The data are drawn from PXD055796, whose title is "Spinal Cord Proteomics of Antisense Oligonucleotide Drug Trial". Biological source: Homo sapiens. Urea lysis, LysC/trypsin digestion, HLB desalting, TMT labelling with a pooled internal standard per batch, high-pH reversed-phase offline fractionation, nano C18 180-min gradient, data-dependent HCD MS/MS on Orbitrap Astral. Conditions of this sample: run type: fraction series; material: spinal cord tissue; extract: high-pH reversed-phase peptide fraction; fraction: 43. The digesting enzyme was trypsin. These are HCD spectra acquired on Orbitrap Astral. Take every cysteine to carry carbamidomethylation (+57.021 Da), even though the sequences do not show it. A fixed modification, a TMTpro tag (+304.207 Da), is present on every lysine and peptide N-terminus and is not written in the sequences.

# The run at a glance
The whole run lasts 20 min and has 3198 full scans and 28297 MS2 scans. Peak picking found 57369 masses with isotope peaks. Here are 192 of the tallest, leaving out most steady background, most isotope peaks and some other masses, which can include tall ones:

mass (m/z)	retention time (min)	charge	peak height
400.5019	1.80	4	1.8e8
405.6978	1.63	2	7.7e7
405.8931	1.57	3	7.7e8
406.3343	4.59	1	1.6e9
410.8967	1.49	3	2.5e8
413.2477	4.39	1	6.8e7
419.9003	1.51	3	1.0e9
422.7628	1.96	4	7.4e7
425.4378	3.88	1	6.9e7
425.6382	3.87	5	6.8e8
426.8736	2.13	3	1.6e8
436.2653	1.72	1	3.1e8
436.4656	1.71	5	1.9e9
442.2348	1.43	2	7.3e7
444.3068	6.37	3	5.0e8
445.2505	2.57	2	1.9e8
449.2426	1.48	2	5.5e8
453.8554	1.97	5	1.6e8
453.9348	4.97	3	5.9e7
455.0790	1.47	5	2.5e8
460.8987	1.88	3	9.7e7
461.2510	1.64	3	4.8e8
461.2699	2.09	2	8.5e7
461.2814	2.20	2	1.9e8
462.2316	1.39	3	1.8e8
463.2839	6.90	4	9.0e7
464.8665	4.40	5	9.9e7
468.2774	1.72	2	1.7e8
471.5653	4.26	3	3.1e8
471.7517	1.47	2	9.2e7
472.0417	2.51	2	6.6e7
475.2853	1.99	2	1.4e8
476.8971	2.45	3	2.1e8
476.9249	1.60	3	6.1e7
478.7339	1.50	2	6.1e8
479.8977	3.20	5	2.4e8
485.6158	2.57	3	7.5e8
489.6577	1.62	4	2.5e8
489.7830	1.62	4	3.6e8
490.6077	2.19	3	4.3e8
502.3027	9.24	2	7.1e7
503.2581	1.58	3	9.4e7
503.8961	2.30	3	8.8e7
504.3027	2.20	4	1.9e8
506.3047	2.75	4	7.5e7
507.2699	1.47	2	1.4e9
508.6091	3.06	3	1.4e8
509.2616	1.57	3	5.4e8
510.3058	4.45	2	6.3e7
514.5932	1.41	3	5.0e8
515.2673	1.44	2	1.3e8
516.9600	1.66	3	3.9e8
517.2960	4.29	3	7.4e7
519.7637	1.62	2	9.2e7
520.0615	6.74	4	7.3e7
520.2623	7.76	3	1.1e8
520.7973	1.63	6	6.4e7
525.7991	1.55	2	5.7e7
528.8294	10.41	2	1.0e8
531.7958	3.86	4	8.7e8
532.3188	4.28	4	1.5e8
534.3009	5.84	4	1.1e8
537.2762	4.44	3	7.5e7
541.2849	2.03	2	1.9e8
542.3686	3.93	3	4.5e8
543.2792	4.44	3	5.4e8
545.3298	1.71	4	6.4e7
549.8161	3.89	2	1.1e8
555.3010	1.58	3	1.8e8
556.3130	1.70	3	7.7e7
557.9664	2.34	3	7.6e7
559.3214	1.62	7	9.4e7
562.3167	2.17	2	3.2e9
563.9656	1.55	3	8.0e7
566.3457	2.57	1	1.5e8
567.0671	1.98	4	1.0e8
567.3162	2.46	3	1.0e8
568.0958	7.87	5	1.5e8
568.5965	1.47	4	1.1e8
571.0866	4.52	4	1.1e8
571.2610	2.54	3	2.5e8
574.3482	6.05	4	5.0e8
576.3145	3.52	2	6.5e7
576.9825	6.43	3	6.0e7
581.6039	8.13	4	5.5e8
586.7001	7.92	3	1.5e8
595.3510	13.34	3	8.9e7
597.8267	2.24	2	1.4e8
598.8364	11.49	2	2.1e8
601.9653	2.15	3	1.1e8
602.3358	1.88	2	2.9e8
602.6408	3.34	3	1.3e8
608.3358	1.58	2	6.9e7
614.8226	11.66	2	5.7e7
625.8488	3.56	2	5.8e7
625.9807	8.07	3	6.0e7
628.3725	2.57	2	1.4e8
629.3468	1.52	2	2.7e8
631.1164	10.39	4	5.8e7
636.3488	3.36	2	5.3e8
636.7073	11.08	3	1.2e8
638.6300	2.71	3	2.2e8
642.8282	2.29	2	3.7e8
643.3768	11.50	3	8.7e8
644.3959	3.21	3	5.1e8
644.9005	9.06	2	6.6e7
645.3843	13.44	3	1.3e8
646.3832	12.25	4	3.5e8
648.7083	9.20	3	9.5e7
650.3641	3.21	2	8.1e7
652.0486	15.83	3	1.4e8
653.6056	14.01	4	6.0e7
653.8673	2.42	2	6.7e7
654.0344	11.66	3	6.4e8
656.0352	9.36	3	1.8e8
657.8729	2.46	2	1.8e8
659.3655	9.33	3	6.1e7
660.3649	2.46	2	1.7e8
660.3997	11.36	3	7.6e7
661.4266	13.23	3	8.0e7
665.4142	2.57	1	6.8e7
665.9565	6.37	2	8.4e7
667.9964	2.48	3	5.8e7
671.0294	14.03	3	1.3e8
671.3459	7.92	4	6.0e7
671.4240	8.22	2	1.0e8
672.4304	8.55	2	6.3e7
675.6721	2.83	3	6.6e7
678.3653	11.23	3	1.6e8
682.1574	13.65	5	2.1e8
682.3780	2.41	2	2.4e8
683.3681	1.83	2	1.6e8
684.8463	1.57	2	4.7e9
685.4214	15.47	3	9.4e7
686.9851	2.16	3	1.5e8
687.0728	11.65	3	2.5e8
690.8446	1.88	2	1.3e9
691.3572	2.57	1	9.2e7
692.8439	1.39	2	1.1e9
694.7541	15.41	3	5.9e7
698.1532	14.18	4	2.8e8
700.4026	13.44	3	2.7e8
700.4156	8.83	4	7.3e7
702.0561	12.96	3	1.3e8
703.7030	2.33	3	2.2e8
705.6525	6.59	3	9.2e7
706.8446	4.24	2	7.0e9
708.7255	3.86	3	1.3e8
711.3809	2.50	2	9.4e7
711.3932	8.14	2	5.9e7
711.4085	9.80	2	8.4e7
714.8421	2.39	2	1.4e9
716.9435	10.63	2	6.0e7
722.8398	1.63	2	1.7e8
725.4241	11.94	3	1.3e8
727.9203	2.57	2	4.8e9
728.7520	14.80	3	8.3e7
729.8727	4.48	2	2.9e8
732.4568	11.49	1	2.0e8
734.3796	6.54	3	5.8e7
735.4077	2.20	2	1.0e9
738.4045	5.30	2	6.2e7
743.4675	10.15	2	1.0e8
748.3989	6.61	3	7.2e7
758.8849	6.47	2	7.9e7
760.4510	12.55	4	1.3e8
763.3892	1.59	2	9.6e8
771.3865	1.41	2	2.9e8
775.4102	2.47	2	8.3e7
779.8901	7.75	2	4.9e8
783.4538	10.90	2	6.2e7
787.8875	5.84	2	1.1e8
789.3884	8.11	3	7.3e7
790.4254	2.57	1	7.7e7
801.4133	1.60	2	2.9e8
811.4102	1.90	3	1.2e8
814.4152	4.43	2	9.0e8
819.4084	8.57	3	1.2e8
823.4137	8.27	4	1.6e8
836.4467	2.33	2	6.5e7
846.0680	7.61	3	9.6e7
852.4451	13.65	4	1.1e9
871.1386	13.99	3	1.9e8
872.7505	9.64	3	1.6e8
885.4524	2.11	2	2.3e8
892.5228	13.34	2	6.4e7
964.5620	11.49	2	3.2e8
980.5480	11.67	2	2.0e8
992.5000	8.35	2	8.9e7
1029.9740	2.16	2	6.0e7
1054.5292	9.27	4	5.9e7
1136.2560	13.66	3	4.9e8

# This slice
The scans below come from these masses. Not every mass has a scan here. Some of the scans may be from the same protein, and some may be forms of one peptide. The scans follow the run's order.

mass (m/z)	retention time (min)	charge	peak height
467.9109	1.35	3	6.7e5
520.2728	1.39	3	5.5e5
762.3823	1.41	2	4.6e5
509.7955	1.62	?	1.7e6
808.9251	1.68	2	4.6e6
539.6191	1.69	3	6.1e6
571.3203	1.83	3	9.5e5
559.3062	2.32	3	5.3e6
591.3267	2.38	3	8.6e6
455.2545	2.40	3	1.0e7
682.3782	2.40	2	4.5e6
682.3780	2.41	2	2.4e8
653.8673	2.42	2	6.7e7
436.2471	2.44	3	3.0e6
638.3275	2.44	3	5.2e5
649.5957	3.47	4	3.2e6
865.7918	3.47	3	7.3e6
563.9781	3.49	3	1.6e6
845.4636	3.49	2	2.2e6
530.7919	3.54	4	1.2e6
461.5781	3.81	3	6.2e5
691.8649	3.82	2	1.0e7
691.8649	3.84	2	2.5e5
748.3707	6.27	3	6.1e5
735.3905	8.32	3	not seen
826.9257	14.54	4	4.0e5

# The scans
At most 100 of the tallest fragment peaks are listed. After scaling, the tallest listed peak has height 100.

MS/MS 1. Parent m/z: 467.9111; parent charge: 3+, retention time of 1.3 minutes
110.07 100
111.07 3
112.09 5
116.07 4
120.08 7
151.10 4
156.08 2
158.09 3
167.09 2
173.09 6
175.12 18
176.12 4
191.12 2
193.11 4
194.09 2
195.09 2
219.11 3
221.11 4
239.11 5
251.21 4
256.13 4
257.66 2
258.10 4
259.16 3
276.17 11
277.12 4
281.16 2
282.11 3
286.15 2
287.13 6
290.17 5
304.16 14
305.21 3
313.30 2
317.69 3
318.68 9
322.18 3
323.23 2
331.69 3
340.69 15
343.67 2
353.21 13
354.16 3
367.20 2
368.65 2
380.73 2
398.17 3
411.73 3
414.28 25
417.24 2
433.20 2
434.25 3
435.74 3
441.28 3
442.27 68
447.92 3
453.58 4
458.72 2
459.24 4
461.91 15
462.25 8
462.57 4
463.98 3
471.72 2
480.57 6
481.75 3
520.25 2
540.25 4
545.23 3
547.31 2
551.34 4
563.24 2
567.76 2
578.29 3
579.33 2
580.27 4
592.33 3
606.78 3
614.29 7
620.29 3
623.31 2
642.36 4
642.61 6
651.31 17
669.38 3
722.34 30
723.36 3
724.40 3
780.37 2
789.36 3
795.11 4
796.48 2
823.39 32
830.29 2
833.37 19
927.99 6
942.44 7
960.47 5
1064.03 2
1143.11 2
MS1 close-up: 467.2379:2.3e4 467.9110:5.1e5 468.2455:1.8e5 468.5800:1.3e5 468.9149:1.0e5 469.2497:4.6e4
Candidate: HHTAAFEER
Confidence: 0.99
Fragment annotation: 175.12 -> y1 | 304.16 -> y2 | 433.20 -> y3 | 580.27 -> y4 | 651.31 -> y5 | 722.34 -> y6 | 823.39 -> y7 | 442.27 -> b1 | 579.33 -> b2 | 290.17 -> b2^2+ | 340.69 -> b3^2+ | 411.73 -> b5^2+ | 158.09 -> y1-17 | 286.15 -> y2-18 | 287.13 -> y2-17 | 563.24 -> y4-17 | 942.44 -> y8-18 | 471.72 -> y8-18^2+ | 281.16 -> b2-18^2+ | 331.69 -> b3-18^2+ | 367.20 -> b4-18^2+ | 414.28 -> a1 | 551.34 -> a2 | 461.91 -> parent-18^3+ | 173.09 -> int TA | 219.11 -> int AF | 239.11 -> int HT | 277.12 -> int FE | 110.07 -> immonium H | 112.09 -> immonium R-17 | 120.08 -> immonium F | 305.21 -> whole tag | 176.12 -> y1 isotope

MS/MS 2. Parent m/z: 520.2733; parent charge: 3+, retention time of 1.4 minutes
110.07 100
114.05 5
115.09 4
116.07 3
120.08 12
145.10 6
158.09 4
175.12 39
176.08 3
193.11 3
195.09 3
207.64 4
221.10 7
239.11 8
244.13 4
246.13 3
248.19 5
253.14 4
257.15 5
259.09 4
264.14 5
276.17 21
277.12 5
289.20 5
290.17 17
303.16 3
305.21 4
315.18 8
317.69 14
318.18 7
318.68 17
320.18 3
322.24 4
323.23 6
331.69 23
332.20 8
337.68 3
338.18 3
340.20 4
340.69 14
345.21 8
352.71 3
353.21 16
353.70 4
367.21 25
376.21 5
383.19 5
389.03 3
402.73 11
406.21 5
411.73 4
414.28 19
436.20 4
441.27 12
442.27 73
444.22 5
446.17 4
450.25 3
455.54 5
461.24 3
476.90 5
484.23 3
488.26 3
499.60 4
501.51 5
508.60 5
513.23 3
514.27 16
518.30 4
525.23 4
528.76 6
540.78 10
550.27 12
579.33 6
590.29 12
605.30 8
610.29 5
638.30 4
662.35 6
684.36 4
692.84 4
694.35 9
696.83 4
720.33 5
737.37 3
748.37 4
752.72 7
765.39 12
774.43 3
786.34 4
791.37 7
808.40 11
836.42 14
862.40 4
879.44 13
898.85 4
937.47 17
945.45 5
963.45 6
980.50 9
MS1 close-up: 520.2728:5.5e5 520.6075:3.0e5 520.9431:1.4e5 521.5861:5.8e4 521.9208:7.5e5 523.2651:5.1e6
Relative to scan 1, the neutral mass is about 157.09 Da heavier. Shared peaks include that scan's b1, b2, b2^2+, b3^2+, b5^2+ and y1. Moved by the same mass: scan 1's y2 to 461.24 (y3 here), y3 to 590.29 (y4 here), y4 to 737.37 (y5 here), y5 to 808.40 (y6 here), y6 to 879.44 (y7 here).
Candidate: HHTAAFEER(cit)R
Confidence: 0.90
Fragment annotation: 175.12 -> y1 | 332.20 -> y2 | 461.24 -> y3 | 590.29 -> y4 | 737.37 -> y5 | 808.40 -> y6 | 879.44 -> y7 | 980.50 -> y8 | 442.27 -> b1 | 579.33 -> b2 | 290.17 -> b2^2+ | 340.69 -> b3^2+ | 376.21 -> b4^2+ | 411.73 -> b5^2+ | 692.84 -> b9^2+ | 158.09 -> y1-17 | 315.18 -> y2-17 | 444.22 -> y3-17 | 720.33 -> y5-17 | 791.37 -> y6-17 | 862.40 -> y7-17 | 963.45 -> y8-17 | 550.27 -> y9-18^2+ | 331.69 -> b3-18^2+ | 367.21 -> b4-18^2+ | 402.73 -> b5-18^2+ | 540.78 -> b7-18^2+ | 605.30 -> b8-18^2+ | 414.28 -> a1 | 514.27 -> parent-18^3+ | 221.10 -> int HT-18 | 239.11 -> int HT | 244.13 -> int TAA | 259.09 -> int EE | 277.12 -> int FE | 110.07 -> immonium H | 120.08 -> immonium F | 305.21 -> whole tag

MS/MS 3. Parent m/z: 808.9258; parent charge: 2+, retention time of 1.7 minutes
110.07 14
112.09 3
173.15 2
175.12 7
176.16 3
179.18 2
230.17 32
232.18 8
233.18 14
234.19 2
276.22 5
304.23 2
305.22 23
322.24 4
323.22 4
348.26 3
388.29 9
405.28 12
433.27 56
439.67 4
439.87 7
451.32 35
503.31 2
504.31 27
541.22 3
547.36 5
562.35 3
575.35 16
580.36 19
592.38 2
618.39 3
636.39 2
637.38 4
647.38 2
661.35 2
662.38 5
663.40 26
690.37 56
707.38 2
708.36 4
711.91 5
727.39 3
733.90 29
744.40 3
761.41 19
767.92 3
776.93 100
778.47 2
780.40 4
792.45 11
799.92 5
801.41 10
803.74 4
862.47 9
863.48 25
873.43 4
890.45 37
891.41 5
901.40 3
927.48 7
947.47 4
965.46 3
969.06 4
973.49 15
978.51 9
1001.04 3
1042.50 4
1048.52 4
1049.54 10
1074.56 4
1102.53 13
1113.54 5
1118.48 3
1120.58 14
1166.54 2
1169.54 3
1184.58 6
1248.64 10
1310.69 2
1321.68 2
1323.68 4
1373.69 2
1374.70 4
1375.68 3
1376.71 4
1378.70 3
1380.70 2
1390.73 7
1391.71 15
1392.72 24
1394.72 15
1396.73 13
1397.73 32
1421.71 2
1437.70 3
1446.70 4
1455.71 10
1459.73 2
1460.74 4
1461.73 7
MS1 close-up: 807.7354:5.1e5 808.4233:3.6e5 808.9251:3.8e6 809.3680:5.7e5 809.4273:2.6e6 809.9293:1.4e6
Candidate: QAADAEM(ox)EK
Confidence: 0.99
Fragment annotation: 451.32 -> y1 | 580.36 -> y2 | 727.39 -> y3 | 927.48 -> y5 | 1042.50 -> y6 | 1113.54 -> y7 | 1184.58 -> y8 | 433.27 -> b1 | 504.31 -> b2 | 575.35 -> b3 | 690.37 -> b4 | 761.41 -> b5 | 890.45 -> b6 | 1166.54 -> b8 | 562.35 -> y2-18 | 663.40 -> y3-64 | 792.45 -> y4-64 | 863.48 -> y5-64 | 978.51 -> y6-64 | 1049.54 -> y7-64 | 1120.58 -> y8-64 | 744.40 -> b5-17 | 873.43 -> b6-17 | 973.49 -> b7-64 | 1102.53 -> b8-64 | 405.28 -> a1 | 547.36 -> a3 | 662.38 -> a4 | 776.93 -> parent-64^2+ | 799.92 -> parent-18^2+ | 305.22 -> whole tag

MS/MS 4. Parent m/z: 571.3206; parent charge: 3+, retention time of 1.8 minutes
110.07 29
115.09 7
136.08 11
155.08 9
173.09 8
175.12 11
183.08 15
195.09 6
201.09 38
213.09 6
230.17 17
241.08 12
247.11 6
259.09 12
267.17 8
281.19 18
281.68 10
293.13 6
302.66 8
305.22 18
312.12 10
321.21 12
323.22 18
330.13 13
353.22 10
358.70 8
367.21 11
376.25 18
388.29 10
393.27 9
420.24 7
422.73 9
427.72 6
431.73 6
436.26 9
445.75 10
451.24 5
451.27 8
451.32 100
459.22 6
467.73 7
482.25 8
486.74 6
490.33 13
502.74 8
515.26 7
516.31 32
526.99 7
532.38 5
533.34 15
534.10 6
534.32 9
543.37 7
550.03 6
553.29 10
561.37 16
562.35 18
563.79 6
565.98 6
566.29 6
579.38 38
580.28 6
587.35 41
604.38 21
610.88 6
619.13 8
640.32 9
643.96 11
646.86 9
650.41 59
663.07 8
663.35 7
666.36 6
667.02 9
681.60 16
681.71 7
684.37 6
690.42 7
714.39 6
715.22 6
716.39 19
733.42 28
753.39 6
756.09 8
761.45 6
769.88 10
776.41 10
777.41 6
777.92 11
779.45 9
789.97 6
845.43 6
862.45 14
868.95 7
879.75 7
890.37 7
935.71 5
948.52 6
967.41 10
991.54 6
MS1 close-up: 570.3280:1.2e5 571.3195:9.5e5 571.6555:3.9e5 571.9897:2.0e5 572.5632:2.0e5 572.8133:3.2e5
Candidate: AR(cit)AEEAEAQK
Confidence: 0.90
Fragment annotation: 451.32 -> y1 | 579.38 -> y2 | 650.41 -> y3 | 779.45 -> y4 | 376.25 -> b1 | 533.34 -> b2 | 267.17 -> b2^2+ | 604.38 -> b3 | 733.42 -> b4 | 367.21 -> b4^2+ | 862.45 -> b5 | 431.73 -> b5^2+ | 561.37 -> y2-18 | 562.35 -> y2-17 | 281.68 -> y2-17^2+ | 761.45 -> y4-18 | 516.31 -> b2-17 | 587.35 -> b3-17 | 716.39 -> b4-17 | 358.70 -> b4-17^2+ | 845.43 -> b5-17 | 422.73 -> b5-18^2+ | 312.12 -> int AEE-18 | 330.13 -> int AEE | 305.22 -> whole tag

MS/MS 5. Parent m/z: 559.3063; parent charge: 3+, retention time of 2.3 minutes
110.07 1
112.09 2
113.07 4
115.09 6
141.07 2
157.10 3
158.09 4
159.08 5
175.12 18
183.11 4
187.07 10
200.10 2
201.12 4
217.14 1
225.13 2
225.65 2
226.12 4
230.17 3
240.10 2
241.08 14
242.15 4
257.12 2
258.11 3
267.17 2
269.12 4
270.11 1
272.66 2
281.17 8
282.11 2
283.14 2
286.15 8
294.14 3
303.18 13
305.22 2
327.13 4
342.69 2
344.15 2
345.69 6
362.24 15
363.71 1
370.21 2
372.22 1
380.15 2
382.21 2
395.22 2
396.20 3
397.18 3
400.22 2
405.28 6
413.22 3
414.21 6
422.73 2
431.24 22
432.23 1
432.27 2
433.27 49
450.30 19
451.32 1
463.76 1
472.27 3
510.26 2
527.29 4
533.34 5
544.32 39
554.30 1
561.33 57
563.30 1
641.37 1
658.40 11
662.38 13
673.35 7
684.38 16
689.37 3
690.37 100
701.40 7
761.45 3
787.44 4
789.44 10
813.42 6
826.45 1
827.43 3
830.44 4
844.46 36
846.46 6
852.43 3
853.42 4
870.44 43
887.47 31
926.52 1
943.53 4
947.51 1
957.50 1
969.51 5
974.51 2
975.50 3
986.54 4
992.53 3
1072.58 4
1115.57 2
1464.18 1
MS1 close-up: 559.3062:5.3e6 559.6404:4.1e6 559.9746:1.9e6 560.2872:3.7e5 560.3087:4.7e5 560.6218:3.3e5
Candidate: GAQEVGER(cit)LQQR
Confidence: 0.90
Fragment annotation: 175.12 -> y1 | 303.18 -> y2 | 431.24 -> y3 | 544.32 -> y4 | 272.66 -> y4^2+ | 701.40 -> y5 | 830.44 -> y6 | 887.47 -> y7 | 986.54 -> y8 | 1115.57 -> y9 | 362.24 -> b1 | 433.27 -> b2 | 561.33 -> b3 | 690.37 -> b4 | 789.44 -> b5 | 846.46 -> b6 | 975.50 -> b7 | 158.09 -> y1-17 | 286.15 -> y2-17 | 413.22 -> y3-18 | 414.21 -> y3-17 | 527.29 -> y4-17 | 684.38 -> y5-17 | 342.69 -> y5-17^2+ | 813.42 -> y6-17 | 870.44 -> y7-17 | 969.51 -> y8-17 | 673.35 -> b4-17 | 957.50 -> b7-18 | 405.28 -> a2 | 533.34 -> a3 | 662.38 -> a4 | 761.45 -> a5 | 947.51 -> a7 | 157.10 -> int VG | 159.08 -> int GE-28 | 187.07 -> int GE | 200.10 -> int AQ | 240.10 -> int QE-18 | 242.15 -> int LQ | 257.12 -> int QQ | 258.11 -> int QE | 344.15 -> int GER(cit) | 370.21 -> int LQQ | 112.09 -> immonium R-17 | 305.22 -> whole tag

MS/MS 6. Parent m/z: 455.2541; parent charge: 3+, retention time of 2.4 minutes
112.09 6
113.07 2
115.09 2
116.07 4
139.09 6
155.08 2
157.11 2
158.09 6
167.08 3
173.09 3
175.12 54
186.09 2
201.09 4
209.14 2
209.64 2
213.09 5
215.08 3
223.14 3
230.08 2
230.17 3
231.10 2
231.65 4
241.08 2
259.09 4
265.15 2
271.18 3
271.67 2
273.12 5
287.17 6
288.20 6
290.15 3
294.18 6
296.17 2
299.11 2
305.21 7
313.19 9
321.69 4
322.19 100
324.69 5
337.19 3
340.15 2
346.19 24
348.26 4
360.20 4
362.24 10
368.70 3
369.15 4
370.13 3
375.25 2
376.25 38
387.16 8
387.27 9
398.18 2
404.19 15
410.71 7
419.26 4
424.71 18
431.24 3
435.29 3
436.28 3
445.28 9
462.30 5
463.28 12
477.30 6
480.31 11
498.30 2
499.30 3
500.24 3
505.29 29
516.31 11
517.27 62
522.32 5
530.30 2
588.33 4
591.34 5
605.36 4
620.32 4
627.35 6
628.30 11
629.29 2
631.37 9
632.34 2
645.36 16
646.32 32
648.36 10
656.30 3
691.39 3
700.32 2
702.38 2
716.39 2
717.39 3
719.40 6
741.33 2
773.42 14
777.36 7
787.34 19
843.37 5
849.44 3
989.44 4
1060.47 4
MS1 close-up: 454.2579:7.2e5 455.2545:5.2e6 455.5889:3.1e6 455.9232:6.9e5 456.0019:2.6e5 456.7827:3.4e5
Candidate: GTQGAEEVLR
Confidence: 0.99
Fragment annotation: 175.12 -> y1 | 288.20 -> y2 | 387.27 -> y3 | 516.31 -> y4 | 645.36 -> y5 | 716.39 -> y6 | 773.42 -> y7 | 362.24 -> b1 | 463.28 -> b2 | 591.34 -> b3 | 648.36 -> b4 | 719.40 -> b5 | 157.11 -> y1-18 | 158.09 -> y1-17 | 271.18 -> y2-17 | 498.30 -> y4-18 | 627.35 -> y5-18 | 445.28 -> b2-18 | 702.38 -> b5-17 | 435.29 -> a2 | 112.09 -> immonium R-17 | 305.21 -> whole tag

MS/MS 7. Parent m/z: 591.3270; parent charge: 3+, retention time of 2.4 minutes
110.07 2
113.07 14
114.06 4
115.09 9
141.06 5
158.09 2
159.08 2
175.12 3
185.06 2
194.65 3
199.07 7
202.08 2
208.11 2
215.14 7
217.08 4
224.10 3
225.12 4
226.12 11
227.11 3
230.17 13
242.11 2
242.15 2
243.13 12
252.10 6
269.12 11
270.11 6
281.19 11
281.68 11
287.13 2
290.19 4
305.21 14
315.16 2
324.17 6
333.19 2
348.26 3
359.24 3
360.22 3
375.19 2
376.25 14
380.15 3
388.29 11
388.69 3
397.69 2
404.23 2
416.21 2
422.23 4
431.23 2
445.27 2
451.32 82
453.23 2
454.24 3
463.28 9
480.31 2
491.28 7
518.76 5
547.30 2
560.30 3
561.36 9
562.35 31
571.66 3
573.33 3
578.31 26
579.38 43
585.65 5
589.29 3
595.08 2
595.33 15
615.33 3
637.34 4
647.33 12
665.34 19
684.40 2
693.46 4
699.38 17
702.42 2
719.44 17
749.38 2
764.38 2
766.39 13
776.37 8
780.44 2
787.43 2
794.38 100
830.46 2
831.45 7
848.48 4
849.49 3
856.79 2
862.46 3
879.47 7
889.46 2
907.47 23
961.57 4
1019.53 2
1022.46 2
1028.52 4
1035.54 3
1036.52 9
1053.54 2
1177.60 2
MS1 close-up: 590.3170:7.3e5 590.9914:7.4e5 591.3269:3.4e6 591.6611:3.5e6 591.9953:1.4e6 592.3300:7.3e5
Candidate: ASDSELERQ(deam)K
Confidence: 0.80
Other possibilities: ASDSELERQK as its M+1 isotope [0.10]
Either deamidation, or the instrument picked a heavier isotope.
Fragment annotation, assuming the first: 451.32 -> y1 | 376.25 -> b1 | 463.28 -> b2 | 578.31 -> b3 | 665.34 -> b4 | 794.38 -> b5 | 907.47 -> b6 | 1036.52 -> b7 | 562.35 -> y2-18 | 719.44 -> y3-17 | 360.22 -> y3-17^2+ | 848.48 -> y4-17 | 961.57 -> y5-17 | 445.27 -> b2-18 | 560.30 -> b3-18 | 647.33 -> b4-18 | 776.37 -> b5-18 | 889.46 -> b6-18 | 348.26 -> a1 | 766.39 -> a5 | 879.47 -> a6 | 585.65 -> parent-17^3+ | 199.07 -> int SE-18 | 215.14 -> int EL-28 | 217.08 -> int SE | 225.12 -> int EL-18 | 243.13 -> int EL | 305.21 -> whole tag

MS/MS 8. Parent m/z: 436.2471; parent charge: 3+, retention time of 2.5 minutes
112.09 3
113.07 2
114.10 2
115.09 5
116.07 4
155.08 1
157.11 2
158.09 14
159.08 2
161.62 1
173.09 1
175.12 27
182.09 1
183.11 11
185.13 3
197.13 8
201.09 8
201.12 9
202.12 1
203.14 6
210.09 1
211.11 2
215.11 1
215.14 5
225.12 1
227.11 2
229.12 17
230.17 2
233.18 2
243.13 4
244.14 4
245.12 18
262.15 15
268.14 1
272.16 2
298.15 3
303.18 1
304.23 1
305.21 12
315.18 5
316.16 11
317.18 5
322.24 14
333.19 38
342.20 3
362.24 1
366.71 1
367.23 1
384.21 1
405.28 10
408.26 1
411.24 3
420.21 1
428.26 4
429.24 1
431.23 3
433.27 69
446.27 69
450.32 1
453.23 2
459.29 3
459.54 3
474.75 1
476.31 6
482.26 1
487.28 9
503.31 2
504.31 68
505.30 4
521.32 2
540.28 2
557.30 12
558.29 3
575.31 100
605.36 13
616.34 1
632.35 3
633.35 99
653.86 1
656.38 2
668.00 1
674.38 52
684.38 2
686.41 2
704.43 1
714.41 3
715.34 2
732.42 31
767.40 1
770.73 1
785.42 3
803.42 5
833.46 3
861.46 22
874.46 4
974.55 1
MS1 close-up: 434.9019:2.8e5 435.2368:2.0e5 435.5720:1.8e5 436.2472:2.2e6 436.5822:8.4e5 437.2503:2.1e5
Candidate: QAEVELASR
Confidence: 0.99
Fragment annotation: 175.12 -> y1 | 262.15 -> y2 | 333.19 -> y3 | 446.27 -> y4 | 575.31 -> y5 | 674.38 -> y6 | 803.42 -> y7 | 874.46 -> y8 | 433.27 -> b1 | 504.31 -> b2 | 633.35 -> b3 | 732.42 -> b4 | 861.46 -> b5 | 974.55 -> b6 | 157.11 -> y1-18 | 158.09 -> y1-17 | 244.14 -> y2-18 | 245.12 -> y2-17 | 315.18 -> y3-18 | 316.16 -> y3-17 | 428.26 -> y4-18 | 429.24 -> y4-17 | 557.30 -> y5-18 | 558.29 -> y5-17 | 656.38 -> y6-18 | 785.42 -> y7-18 | 487.28 -> b2-17 | 714.41 -> b4-18 | 405.28 -> a1 | 476.31 -> a2 | 605.36 -> a3 | 704.43 -> a4 | 833.46 -> a5 | 159.08 -> int AS | 173.09 -> int AE-28 | 185.13 -> int LA | 201.09 -> int AE | 201.12 -> int EV-28 | 211.11 -> int EV-18 | 215.14 -> int EL-28 | 225.12 -> int EL-18 | 229.12 -> int EV | 243.13 -> int EL | 272.16 -> int LAS | 342.20 -> int VEL | 112.09 -> immonium R-17 | 305.21 -> whole tag

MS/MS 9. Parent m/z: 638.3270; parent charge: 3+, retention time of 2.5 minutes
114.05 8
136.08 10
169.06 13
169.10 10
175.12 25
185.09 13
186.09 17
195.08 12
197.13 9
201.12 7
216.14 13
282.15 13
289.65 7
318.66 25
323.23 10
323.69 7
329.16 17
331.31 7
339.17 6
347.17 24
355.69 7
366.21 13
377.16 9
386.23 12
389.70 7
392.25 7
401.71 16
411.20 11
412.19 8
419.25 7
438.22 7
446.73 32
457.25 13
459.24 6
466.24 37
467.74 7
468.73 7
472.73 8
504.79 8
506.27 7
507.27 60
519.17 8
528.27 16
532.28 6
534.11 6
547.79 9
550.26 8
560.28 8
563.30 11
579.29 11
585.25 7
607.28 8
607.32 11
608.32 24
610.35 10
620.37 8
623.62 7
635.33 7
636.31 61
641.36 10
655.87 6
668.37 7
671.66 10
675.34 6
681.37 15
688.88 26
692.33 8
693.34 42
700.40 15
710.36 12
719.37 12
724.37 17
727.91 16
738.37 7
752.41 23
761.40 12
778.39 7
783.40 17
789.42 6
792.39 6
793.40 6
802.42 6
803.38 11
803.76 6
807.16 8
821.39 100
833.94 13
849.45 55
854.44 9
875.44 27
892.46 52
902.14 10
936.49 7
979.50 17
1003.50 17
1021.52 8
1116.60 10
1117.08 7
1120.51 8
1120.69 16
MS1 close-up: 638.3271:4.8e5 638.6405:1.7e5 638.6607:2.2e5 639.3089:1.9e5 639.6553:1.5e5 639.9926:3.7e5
Candidate: SDEGQLSPATR(cit)GAYR
Confidence: 0.90
Fragment annotation: 175.12 -> y1 | 466.24 -> y4 | 724.37 -> y6 | 892.46 -> y8 | 446.73 -> y8^2+ | 979.50 -> y9 | 392.25 -> b1 | 507.27 -> b2 | 636.31 -> b3 | 693.34 -> b4 | 821.39 -> b5 | 1021.52 -> b7 | 778.39 -> y7-17 | 389.70 -> y7-17^2+ | 875.44 -> y8-17 | 438.22 -> y8-17^2+ | 803.38 -> b5-18 | 1003.50 -> b7-18 | 608.32 -> a3 | 793.40 -> a5 | 136.08 -> immonium Y

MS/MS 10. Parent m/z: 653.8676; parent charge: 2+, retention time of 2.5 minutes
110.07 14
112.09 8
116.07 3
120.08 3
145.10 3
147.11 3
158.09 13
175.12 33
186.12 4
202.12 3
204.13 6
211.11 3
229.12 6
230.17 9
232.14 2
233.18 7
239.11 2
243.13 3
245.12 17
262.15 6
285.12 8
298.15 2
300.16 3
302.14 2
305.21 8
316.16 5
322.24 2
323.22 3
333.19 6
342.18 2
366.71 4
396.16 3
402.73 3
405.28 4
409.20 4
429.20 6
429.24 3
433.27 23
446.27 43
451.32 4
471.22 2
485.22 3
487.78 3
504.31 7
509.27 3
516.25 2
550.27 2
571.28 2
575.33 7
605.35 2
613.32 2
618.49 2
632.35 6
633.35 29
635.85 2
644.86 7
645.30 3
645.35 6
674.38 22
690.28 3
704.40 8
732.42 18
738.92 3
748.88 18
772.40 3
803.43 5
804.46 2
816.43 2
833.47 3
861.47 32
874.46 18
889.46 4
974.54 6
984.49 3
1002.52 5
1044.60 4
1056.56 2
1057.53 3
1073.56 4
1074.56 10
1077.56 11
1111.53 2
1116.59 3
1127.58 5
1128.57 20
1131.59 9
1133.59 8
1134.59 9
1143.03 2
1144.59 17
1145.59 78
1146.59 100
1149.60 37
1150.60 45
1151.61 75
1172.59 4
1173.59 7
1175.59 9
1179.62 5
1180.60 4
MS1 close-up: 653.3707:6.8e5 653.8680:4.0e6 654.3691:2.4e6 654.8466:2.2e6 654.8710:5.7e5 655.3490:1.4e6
The same neutral mass as scan 8, at another charge and at about the same time. Recurring here: that scan's b6, y1, y2, y3, y4, y6, y7 and y8.
Candidate: QAEVELASR
Confidence: 0.99
Fragment annotation: 175.12 -> y1 | 262.15 -> y2 | 333.19 -> y3 | 446.27 -> y4 | 674.38 -> y6 | 803.43 -> y7 | 874.46 -> y8 | 433.27 -> b1 | 504.31 -> b2 | 633.35 -> b3 | 732.42 -> b4 | 861.47 -> b5 | 974.54 -> b6 | 158.09 -> y1-17 | 245.12 -> y2-17 | 316.16 -> y3-17 | 429.24 -> y4-17 | 405.28 -> a1 | 605.35 -> a3 | 833.47 -> a5 | 644.86 -> parent-18^2+ | 645.35 -> parent-17^2+ | 300.16 -> int AEV | 429.20 -> int AEVE | 112.09 -> immonium R-17 | 305.21 -> whole tag

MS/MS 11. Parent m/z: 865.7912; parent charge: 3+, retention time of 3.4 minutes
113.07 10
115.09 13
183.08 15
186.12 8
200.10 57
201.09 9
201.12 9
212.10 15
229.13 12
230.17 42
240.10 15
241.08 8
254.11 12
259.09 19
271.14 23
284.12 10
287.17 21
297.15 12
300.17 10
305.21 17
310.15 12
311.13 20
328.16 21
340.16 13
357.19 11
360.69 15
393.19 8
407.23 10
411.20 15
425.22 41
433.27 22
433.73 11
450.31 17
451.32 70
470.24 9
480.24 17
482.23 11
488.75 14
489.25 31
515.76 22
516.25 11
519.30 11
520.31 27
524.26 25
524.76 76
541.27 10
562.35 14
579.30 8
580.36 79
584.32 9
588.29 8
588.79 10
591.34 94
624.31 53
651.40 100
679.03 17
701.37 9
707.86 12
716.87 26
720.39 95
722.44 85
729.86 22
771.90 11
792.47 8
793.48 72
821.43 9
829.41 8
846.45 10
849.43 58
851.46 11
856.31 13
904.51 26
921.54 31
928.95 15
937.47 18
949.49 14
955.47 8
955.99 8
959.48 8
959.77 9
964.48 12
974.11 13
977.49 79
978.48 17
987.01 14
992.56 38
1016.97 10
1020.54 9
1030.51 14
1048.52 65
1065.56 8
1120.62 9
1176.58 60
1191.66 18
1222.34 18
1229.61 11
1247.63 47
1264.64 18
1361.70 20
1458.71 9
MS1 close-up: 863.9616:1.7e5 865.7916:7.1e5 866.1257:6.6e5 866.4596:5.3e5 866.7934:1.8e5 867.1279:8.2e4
Candidate: QSAEEQAQARAQ(deam)AQAAAEK
Confidence: 0.80
Other possibilities: QSAEEQAQ(deam)ARAQAQAAAEK [0.05]
Fragment annotation, assuming the first: 451.32 -> y1 | 580.36 -> y2 | 651.40 -> y3 | 722.44 -> y4 | 793.48 -> y5 | 921.54 -> y6 | 992.56 -> y7 | 433.27 -> b1 | 520.31 -> b2 | 591.34 -> b3 | 720.39 -> b4 | 849.43 -> b5 | 977.49 -> b6 | 1048.52 -> b7 | 1176.58 -> b8 | 1247.63 -> b9 | 937.47 -> b15^2+ | 562.35 -> y2-18 | 904.51 -> y6-17 | 959.48 -> b6-18 | 1030.51 -> b7-18 | 1229.61 -> b9-18 | 829.41 -> b13-17^2+ | 928.95 -> b15-17^2+ | 964.48 -> b16-17^2+ | 821.43 -> a5 | 949.49 -> a6 | 183.08 -> int AE-18 | 200.10 -> int QA | 201.09 -> int AE | 241.08 -> int EE-18 | 259.09 -> int EE | 271.14 -> int AQA | 328.16 -> int QAQ | 357.19 -> int RAQ(deam) | 305.21 -> whole tag

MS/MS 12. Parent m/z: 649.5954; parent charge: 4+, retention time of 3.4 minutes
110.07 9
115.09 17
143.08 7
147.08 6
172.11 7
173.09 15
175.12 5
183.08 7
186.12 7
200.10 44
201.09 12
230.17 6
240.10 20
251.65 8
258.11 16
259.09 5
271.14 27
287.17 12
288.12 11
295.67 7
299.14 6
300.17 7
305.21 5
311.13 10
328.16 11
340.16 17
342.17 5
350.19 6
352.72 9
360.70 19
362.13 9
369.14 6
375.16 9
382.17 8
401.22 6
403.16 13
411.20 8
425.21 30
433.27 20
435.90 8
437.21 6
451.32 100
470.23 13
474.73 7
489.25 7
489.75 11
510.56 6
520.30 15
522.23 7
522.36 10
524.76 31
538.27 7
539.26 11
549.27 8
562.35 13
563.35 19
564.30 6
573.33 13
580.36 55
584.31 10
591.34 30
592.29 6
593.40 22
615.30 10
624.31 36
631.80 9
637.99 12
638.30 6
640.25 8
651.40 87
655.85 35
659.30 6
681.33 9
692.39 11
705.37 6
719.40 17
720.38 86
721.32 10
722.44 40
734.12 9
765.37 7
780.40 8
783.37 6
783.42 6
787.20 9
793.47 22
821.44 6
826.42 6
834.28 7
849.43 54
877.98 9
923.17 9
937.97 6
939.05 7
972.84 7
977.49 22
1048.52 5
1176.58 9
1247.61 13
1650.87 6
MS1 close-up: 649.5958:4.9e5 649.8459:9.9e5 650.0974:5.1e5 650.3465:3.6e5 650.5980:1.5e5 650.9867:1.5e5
Candidate: QSAEEQAQARAQ(deam)AQAAAEK
Confidence: 0.50
Other possibilities: QSAEEQAQARAQAQ(deam)AAAEK [0.35]
Fragment annotation, assuming the first: 451.32 -> y1 | 580.36 -> y2 | 651.40 -> y3 | 722.44 -> y4 | 793.47 -> y5 | 433.27 -> b1 | 520.30 -> b2 | 591.34 -> b3 | 720.38 -> b4 | 849.43 -> b5 | 977.49 -> b6 | 1048.52 -> b7 | 1176.58 -> b8 | 1247.61 -> b9 | 562.35 -> y2-18 | 352.72 -> y4-18^2+ | 573.33 -> b3-18 | 563.35 -> a3 | 692.39 -> a4 | 821.44 -> a5 | 115.09 -> int AA-28 | 143.08 -> int AA | 172.11 -> int QA-28 | 173.09 -> int AE-28 | 183.08 -> int AE-18 | 200.10 -> int QA | 201.09 -> int AE | 240.10 -> int EQ-18 | 258.11 -> int EQ | 259.09 -> int EE | 271.14 -> int AQA | 288.12 -> int SAE | 328.16 -> int QAQ | 342.17 -> int AQAA | 305.21 -> whole tag

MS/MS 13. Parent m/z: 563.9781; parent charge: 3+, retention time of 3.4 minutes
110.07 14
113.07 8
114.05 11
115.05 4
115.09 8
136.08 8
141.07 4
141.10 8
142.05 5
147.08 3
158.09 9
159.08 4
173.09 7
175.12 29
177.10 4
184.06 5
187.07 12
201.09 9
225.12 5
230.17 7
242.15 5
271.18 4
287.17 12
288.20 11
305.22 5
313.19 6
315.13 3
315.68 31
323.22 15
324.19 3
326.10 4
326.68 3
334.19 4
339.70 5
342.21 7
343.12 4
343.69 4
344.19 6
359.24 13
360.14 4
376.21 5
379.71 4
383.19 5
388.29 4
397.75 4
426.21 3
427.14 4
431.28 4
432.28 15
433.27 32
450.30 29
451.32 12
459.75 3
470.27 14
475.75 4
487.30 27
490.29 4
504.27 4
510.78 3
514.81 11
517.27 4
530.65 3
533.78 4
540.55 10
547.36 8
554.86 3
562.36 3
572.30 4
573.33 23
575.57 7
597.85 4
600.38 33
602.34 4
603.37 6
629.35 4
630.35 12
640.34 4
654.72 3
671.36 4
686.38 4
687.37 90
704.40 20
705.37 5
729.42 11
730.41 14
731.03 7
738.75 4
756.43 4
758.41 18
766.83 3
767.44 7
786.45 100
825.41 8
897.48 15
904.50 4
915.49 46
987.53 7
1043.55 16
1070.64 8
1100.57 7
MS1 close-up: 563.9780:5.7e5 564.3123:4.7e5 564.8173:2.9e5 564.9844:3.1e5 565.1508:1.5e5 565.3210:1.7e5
Candidate: QR(cit)GGAEGELQALR
Confidence: 0.90
Fragment annotation: 175.12 -> y1 | 288.20 -> y2 | 359.24 -> y3 | 487.30 -> y4 | 600.38 -> y5 | 729.42 -> y6 | 786.45 -> y7 | 915.49 -> y8 | 1043.55 -> y10 | 1100.57 -> y11 | 433.27 -> b1 | 324.19 -> b3^2+ | 704.40 -> b4 | 758.41 -> b12^2+ | 158.09 -> y1-17 | 271.18 -> y2-17 | 342.21 -> y3-17 | 470.27 -> y4-17 | 897.48 -> y8-18 | 573.33 -> b2-17 | 287.17 -> b2-17^2+ | 630.35 -> b3-17 | 315.68 -> b3-17^2+ | 686.38 -> b4-18 | 687.37 -> b4-17 | 344.19 -> b4-17^2+ | 379.71 -> b5-17^2+ | 562.36 -> a2 | 115.05 -> int GG | 159.08 -> int EG-28 | 173.09 -> int AE-28 | 187.07 -> int EG | 201.09 -> int AE | 242.15 -> int LQ | 313.19 -> int LQA | 315.13 -> int GGAE | 305.22 -> whole tag

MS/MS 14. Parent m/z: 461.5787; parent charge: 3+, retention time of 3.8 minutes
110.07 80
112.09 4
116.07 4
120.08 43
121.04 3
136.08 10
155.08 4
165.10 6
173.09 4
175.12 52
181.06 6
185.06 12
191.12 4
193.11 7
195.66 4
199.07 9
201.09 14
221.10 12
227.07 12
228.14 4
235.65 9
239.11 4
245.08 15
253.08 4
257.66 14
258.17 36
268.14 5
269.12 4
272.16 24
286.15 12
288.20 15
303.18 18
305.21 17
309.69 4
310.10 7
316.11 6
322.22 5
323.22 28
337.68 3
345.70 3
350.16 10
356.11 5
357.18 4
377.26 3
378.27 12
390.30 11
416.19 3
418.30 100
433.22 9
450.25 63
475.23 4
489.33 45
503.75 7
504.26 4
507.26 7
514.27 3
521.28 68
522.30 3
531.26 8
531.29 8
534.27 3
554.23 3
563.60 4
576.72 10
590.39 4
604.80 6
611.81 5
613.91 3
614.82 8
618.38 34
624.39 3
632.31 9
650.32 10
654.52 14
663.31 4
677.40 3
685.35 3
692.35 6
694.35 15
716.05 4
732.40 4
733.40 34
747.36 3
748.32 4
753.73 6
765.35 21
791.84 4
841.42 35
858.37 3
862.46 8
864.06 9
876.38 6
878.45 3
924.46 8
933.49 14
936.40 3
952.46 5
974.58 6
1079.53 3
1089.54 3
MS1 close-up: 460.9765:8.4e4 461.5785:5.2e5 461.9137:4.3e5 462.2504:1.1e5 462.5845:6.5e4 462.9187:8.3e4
Candidate: LAEDEAFQR
Confidence: 0.99
Fragment annotation: 175.12 -> y1 | 303.18 -> y2 | 450.25 -> y3 | 521.28 -> y4 | 650.32 -> y5 | 765.35 -> y6 | 418.30 -> b1 | 489.33 -> b2 | 618.38 -> b3 | 733.40 -> b4 | 933.49 -> b6 | 286.15 -> y2-17 | 433.22 -> y3-17 | 504.26 -> y4-17 | 632.31 -> y5-18 | 748.32 -> y6-17 | 876.38 -> y7-18 | 390.30 -> a1 | 173.09 -> int AE-28 | 201.09 -> int AE | 227.07 -> int ED-18 | 245.08 -> int ED | 316.11 -> int AED | 112.09 -> immonium R-17 | 120.08 -> immonium F | 305.21 -> whole tag

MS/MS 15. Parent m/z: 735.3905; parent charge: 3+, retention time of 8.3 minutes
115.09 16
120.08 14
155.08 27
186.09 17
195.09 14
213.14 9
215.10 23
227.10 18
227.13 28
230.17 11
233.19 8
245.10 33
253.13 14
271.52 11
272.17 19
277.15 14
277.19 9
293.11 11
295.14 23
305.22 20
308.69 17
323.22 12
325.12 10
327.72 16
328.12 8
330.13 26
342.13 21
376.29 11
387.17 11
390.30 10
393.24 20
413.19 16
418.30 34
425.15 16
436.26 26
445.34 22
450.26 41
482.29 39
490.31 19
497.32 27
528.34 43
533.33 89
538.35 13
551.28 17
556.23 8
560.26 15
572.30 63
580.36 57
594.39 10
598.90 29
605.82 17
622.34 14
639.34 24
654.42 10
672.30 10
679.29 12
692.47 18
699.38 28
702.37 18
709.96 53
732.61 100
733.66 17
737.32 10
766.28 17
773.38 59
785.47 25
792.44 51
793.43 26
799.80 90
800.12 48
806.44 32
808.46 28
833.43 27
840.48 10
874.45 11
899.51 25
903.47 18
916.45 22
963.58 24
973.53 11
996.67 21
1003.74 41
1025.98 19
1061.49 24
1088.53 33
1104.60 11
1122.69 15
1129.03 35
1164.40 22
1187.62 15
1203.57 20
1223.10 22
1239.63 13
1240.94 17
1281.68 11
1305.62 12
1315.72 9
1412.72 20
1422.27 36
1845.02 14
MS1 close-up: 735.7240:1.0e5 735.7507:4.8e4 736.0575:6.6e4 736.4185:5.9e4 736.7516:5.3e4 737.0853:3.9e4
Candidate: LDPEDVDVPQPDEK
Confidence: 0.80
Fragment annotation: 580.36 -> y2 | 792.44 -> y4 | 418.30 -> b1 | 533.33 -> b2 | 874.45 -> b5 | 973.53 -> b6 | 1088.53 -> b7 | 1187.62 -> b8 | 1412.72 -> b10 | 903.47 -> y5-17 | 390.30 -> a1

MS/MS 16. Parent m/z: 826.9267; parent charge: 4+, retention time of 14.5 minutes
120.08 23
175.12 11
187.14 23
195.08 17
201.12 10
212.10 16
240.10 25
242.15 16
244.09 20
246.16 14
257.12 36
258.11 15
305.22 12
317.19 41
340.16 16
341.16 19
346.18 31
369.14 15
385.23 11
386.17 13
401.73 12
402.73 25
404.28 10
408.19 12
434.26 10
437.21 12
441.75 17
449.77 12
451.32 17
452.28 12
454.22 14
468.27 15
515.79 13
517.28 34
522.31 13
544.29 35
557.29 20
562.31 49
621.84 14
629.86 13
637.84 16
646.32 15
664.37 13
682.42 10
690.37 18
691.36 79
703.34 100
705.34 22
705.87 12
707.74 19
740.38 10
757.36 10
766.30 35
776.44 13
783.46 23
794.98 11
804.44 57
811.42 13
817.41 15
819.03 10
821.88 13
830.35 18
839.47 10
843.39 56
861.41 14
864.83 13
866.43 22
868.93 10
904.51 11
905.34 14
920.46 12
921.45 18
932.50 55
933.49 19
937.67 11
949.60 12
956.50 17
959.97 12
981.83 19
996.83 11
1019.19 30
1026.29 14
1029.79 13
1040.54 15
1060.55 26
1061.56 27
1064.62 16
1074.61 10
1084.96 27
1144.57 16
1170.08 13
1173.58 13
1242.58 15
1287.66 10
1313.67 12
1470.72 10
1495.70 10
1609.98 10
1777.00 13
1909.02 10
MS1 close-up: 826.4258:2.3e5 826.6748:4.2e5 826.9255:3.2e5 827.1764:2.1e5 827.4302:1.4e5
Candidate: EQELQQ(deam)TLQQEQSVLDQLRGEAEAAR as its M+2 isotope
Confidence: 0.25
Other possibilities: EQELQQTLQ(deam)QEQSVLDQLRGEAEAAR as its M+2 isotope [0.15]; EQELQQTLQQEQSVLDQ(deam)LRGEAEAAR as its M+2 isotope [0.15]; EQELQQTLQQ(deam)EQSVLDQLRGEAEAAR as its M+2 isotope [0.10]
Fragment annotation, assuming the first: 175.12 -> y1 | 246.16 -> y2 | 317.19 -> y3 | 517.28 -> y5 | 646.32 -> y6 | 703.34 -> y7 | 434.26 -> b1 | 562.31 -> b2 | 691.36 -> b3 | 804.44 -> b4 | 932.50 -> b5 | 1061.56 -> b6 | 705.87 -> y13-17^2+ | 1144.57 -> b7-18 | 240.10 -> int GEA-18 | 258.11 -> int GEA | 386.17 -> int QQE

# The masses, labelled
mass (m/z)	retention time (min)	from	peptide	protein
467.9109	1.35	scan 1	HHTAAFEER	PLEC
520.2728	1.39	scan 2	HHTAAFEER(cit)R	PLEC
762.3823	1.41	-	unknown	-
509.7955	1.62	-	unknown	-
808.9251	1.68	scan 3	QAADAEM(ox)EK	PLEC
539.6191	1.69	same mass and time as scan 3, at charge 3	QAADAEM(ox)EK	PLEC
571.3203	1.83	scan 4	AR(cit)AEEAEAQK	PLEC
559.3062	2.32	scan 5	GAQEVGER(cit)LQQR	PLEC
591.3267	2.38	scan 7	ASDSELERQ(deam)K (uncertain)	PLEC
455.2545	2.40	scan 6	GTQGAEEVLR	PLEC
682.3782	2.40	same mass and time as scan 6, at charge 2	GTQGAEEVLR	PLEC
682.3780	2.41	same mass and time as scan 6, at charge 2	GTQGAEEVLR	PLEC
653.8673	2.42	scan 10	QAEVELASR	PLEC
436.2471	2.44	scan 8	QAEVELASR	PLEC
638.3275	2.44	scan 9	SDEGQLSPATR(cit)GAYR	PLEC
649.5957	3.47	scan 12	QSAEEQAQARAQ(deam)AQAAAEK (uncertain)	PLEC
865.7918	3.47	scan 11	QSAEEQAQARAQ(deam)AQAAAEK (uncertain)	PLEC
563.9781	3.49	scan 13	QR(cit)GGAEGELQALR	PLEC
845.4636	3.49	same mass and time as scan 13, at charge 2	QR(cit)GGAEGELQALR	PLEC
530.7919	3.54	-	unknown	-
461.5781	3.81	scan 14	LAEDEAFQR	PLEC
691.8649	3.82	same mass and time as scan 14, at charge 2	LAEDEAFQR	PLEC
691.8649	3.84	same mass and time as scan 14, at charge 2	LAEDEAFQR	PLEC
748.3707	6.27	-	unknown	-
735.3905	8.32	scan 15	LDPEDVDVPQPDEK (uncertain)	PLEC, if the peptide is right
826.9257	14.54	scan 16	EQELQQ(deam)TLQQEQSVLDQLRGEAEAAR as its M+2 isotope (only a guess)	PLEC, if the peptide is right

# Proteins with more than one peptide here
- Scans 1, 2, 3, 4, 5, 6, 7, 8, 9, 10, 11, 12, 13 and 14: 12 peptides of Plectin (PLEC, Q15149). These scans cover residues 434-443, 714-728, 1234-1243, 1292-1303, 1604-1626, 1649-1657, 2006-2014, 2038-2047, 2256-2274 and 2298-2306 of its 4684 residues. Scans 15 and 16 may belong here too.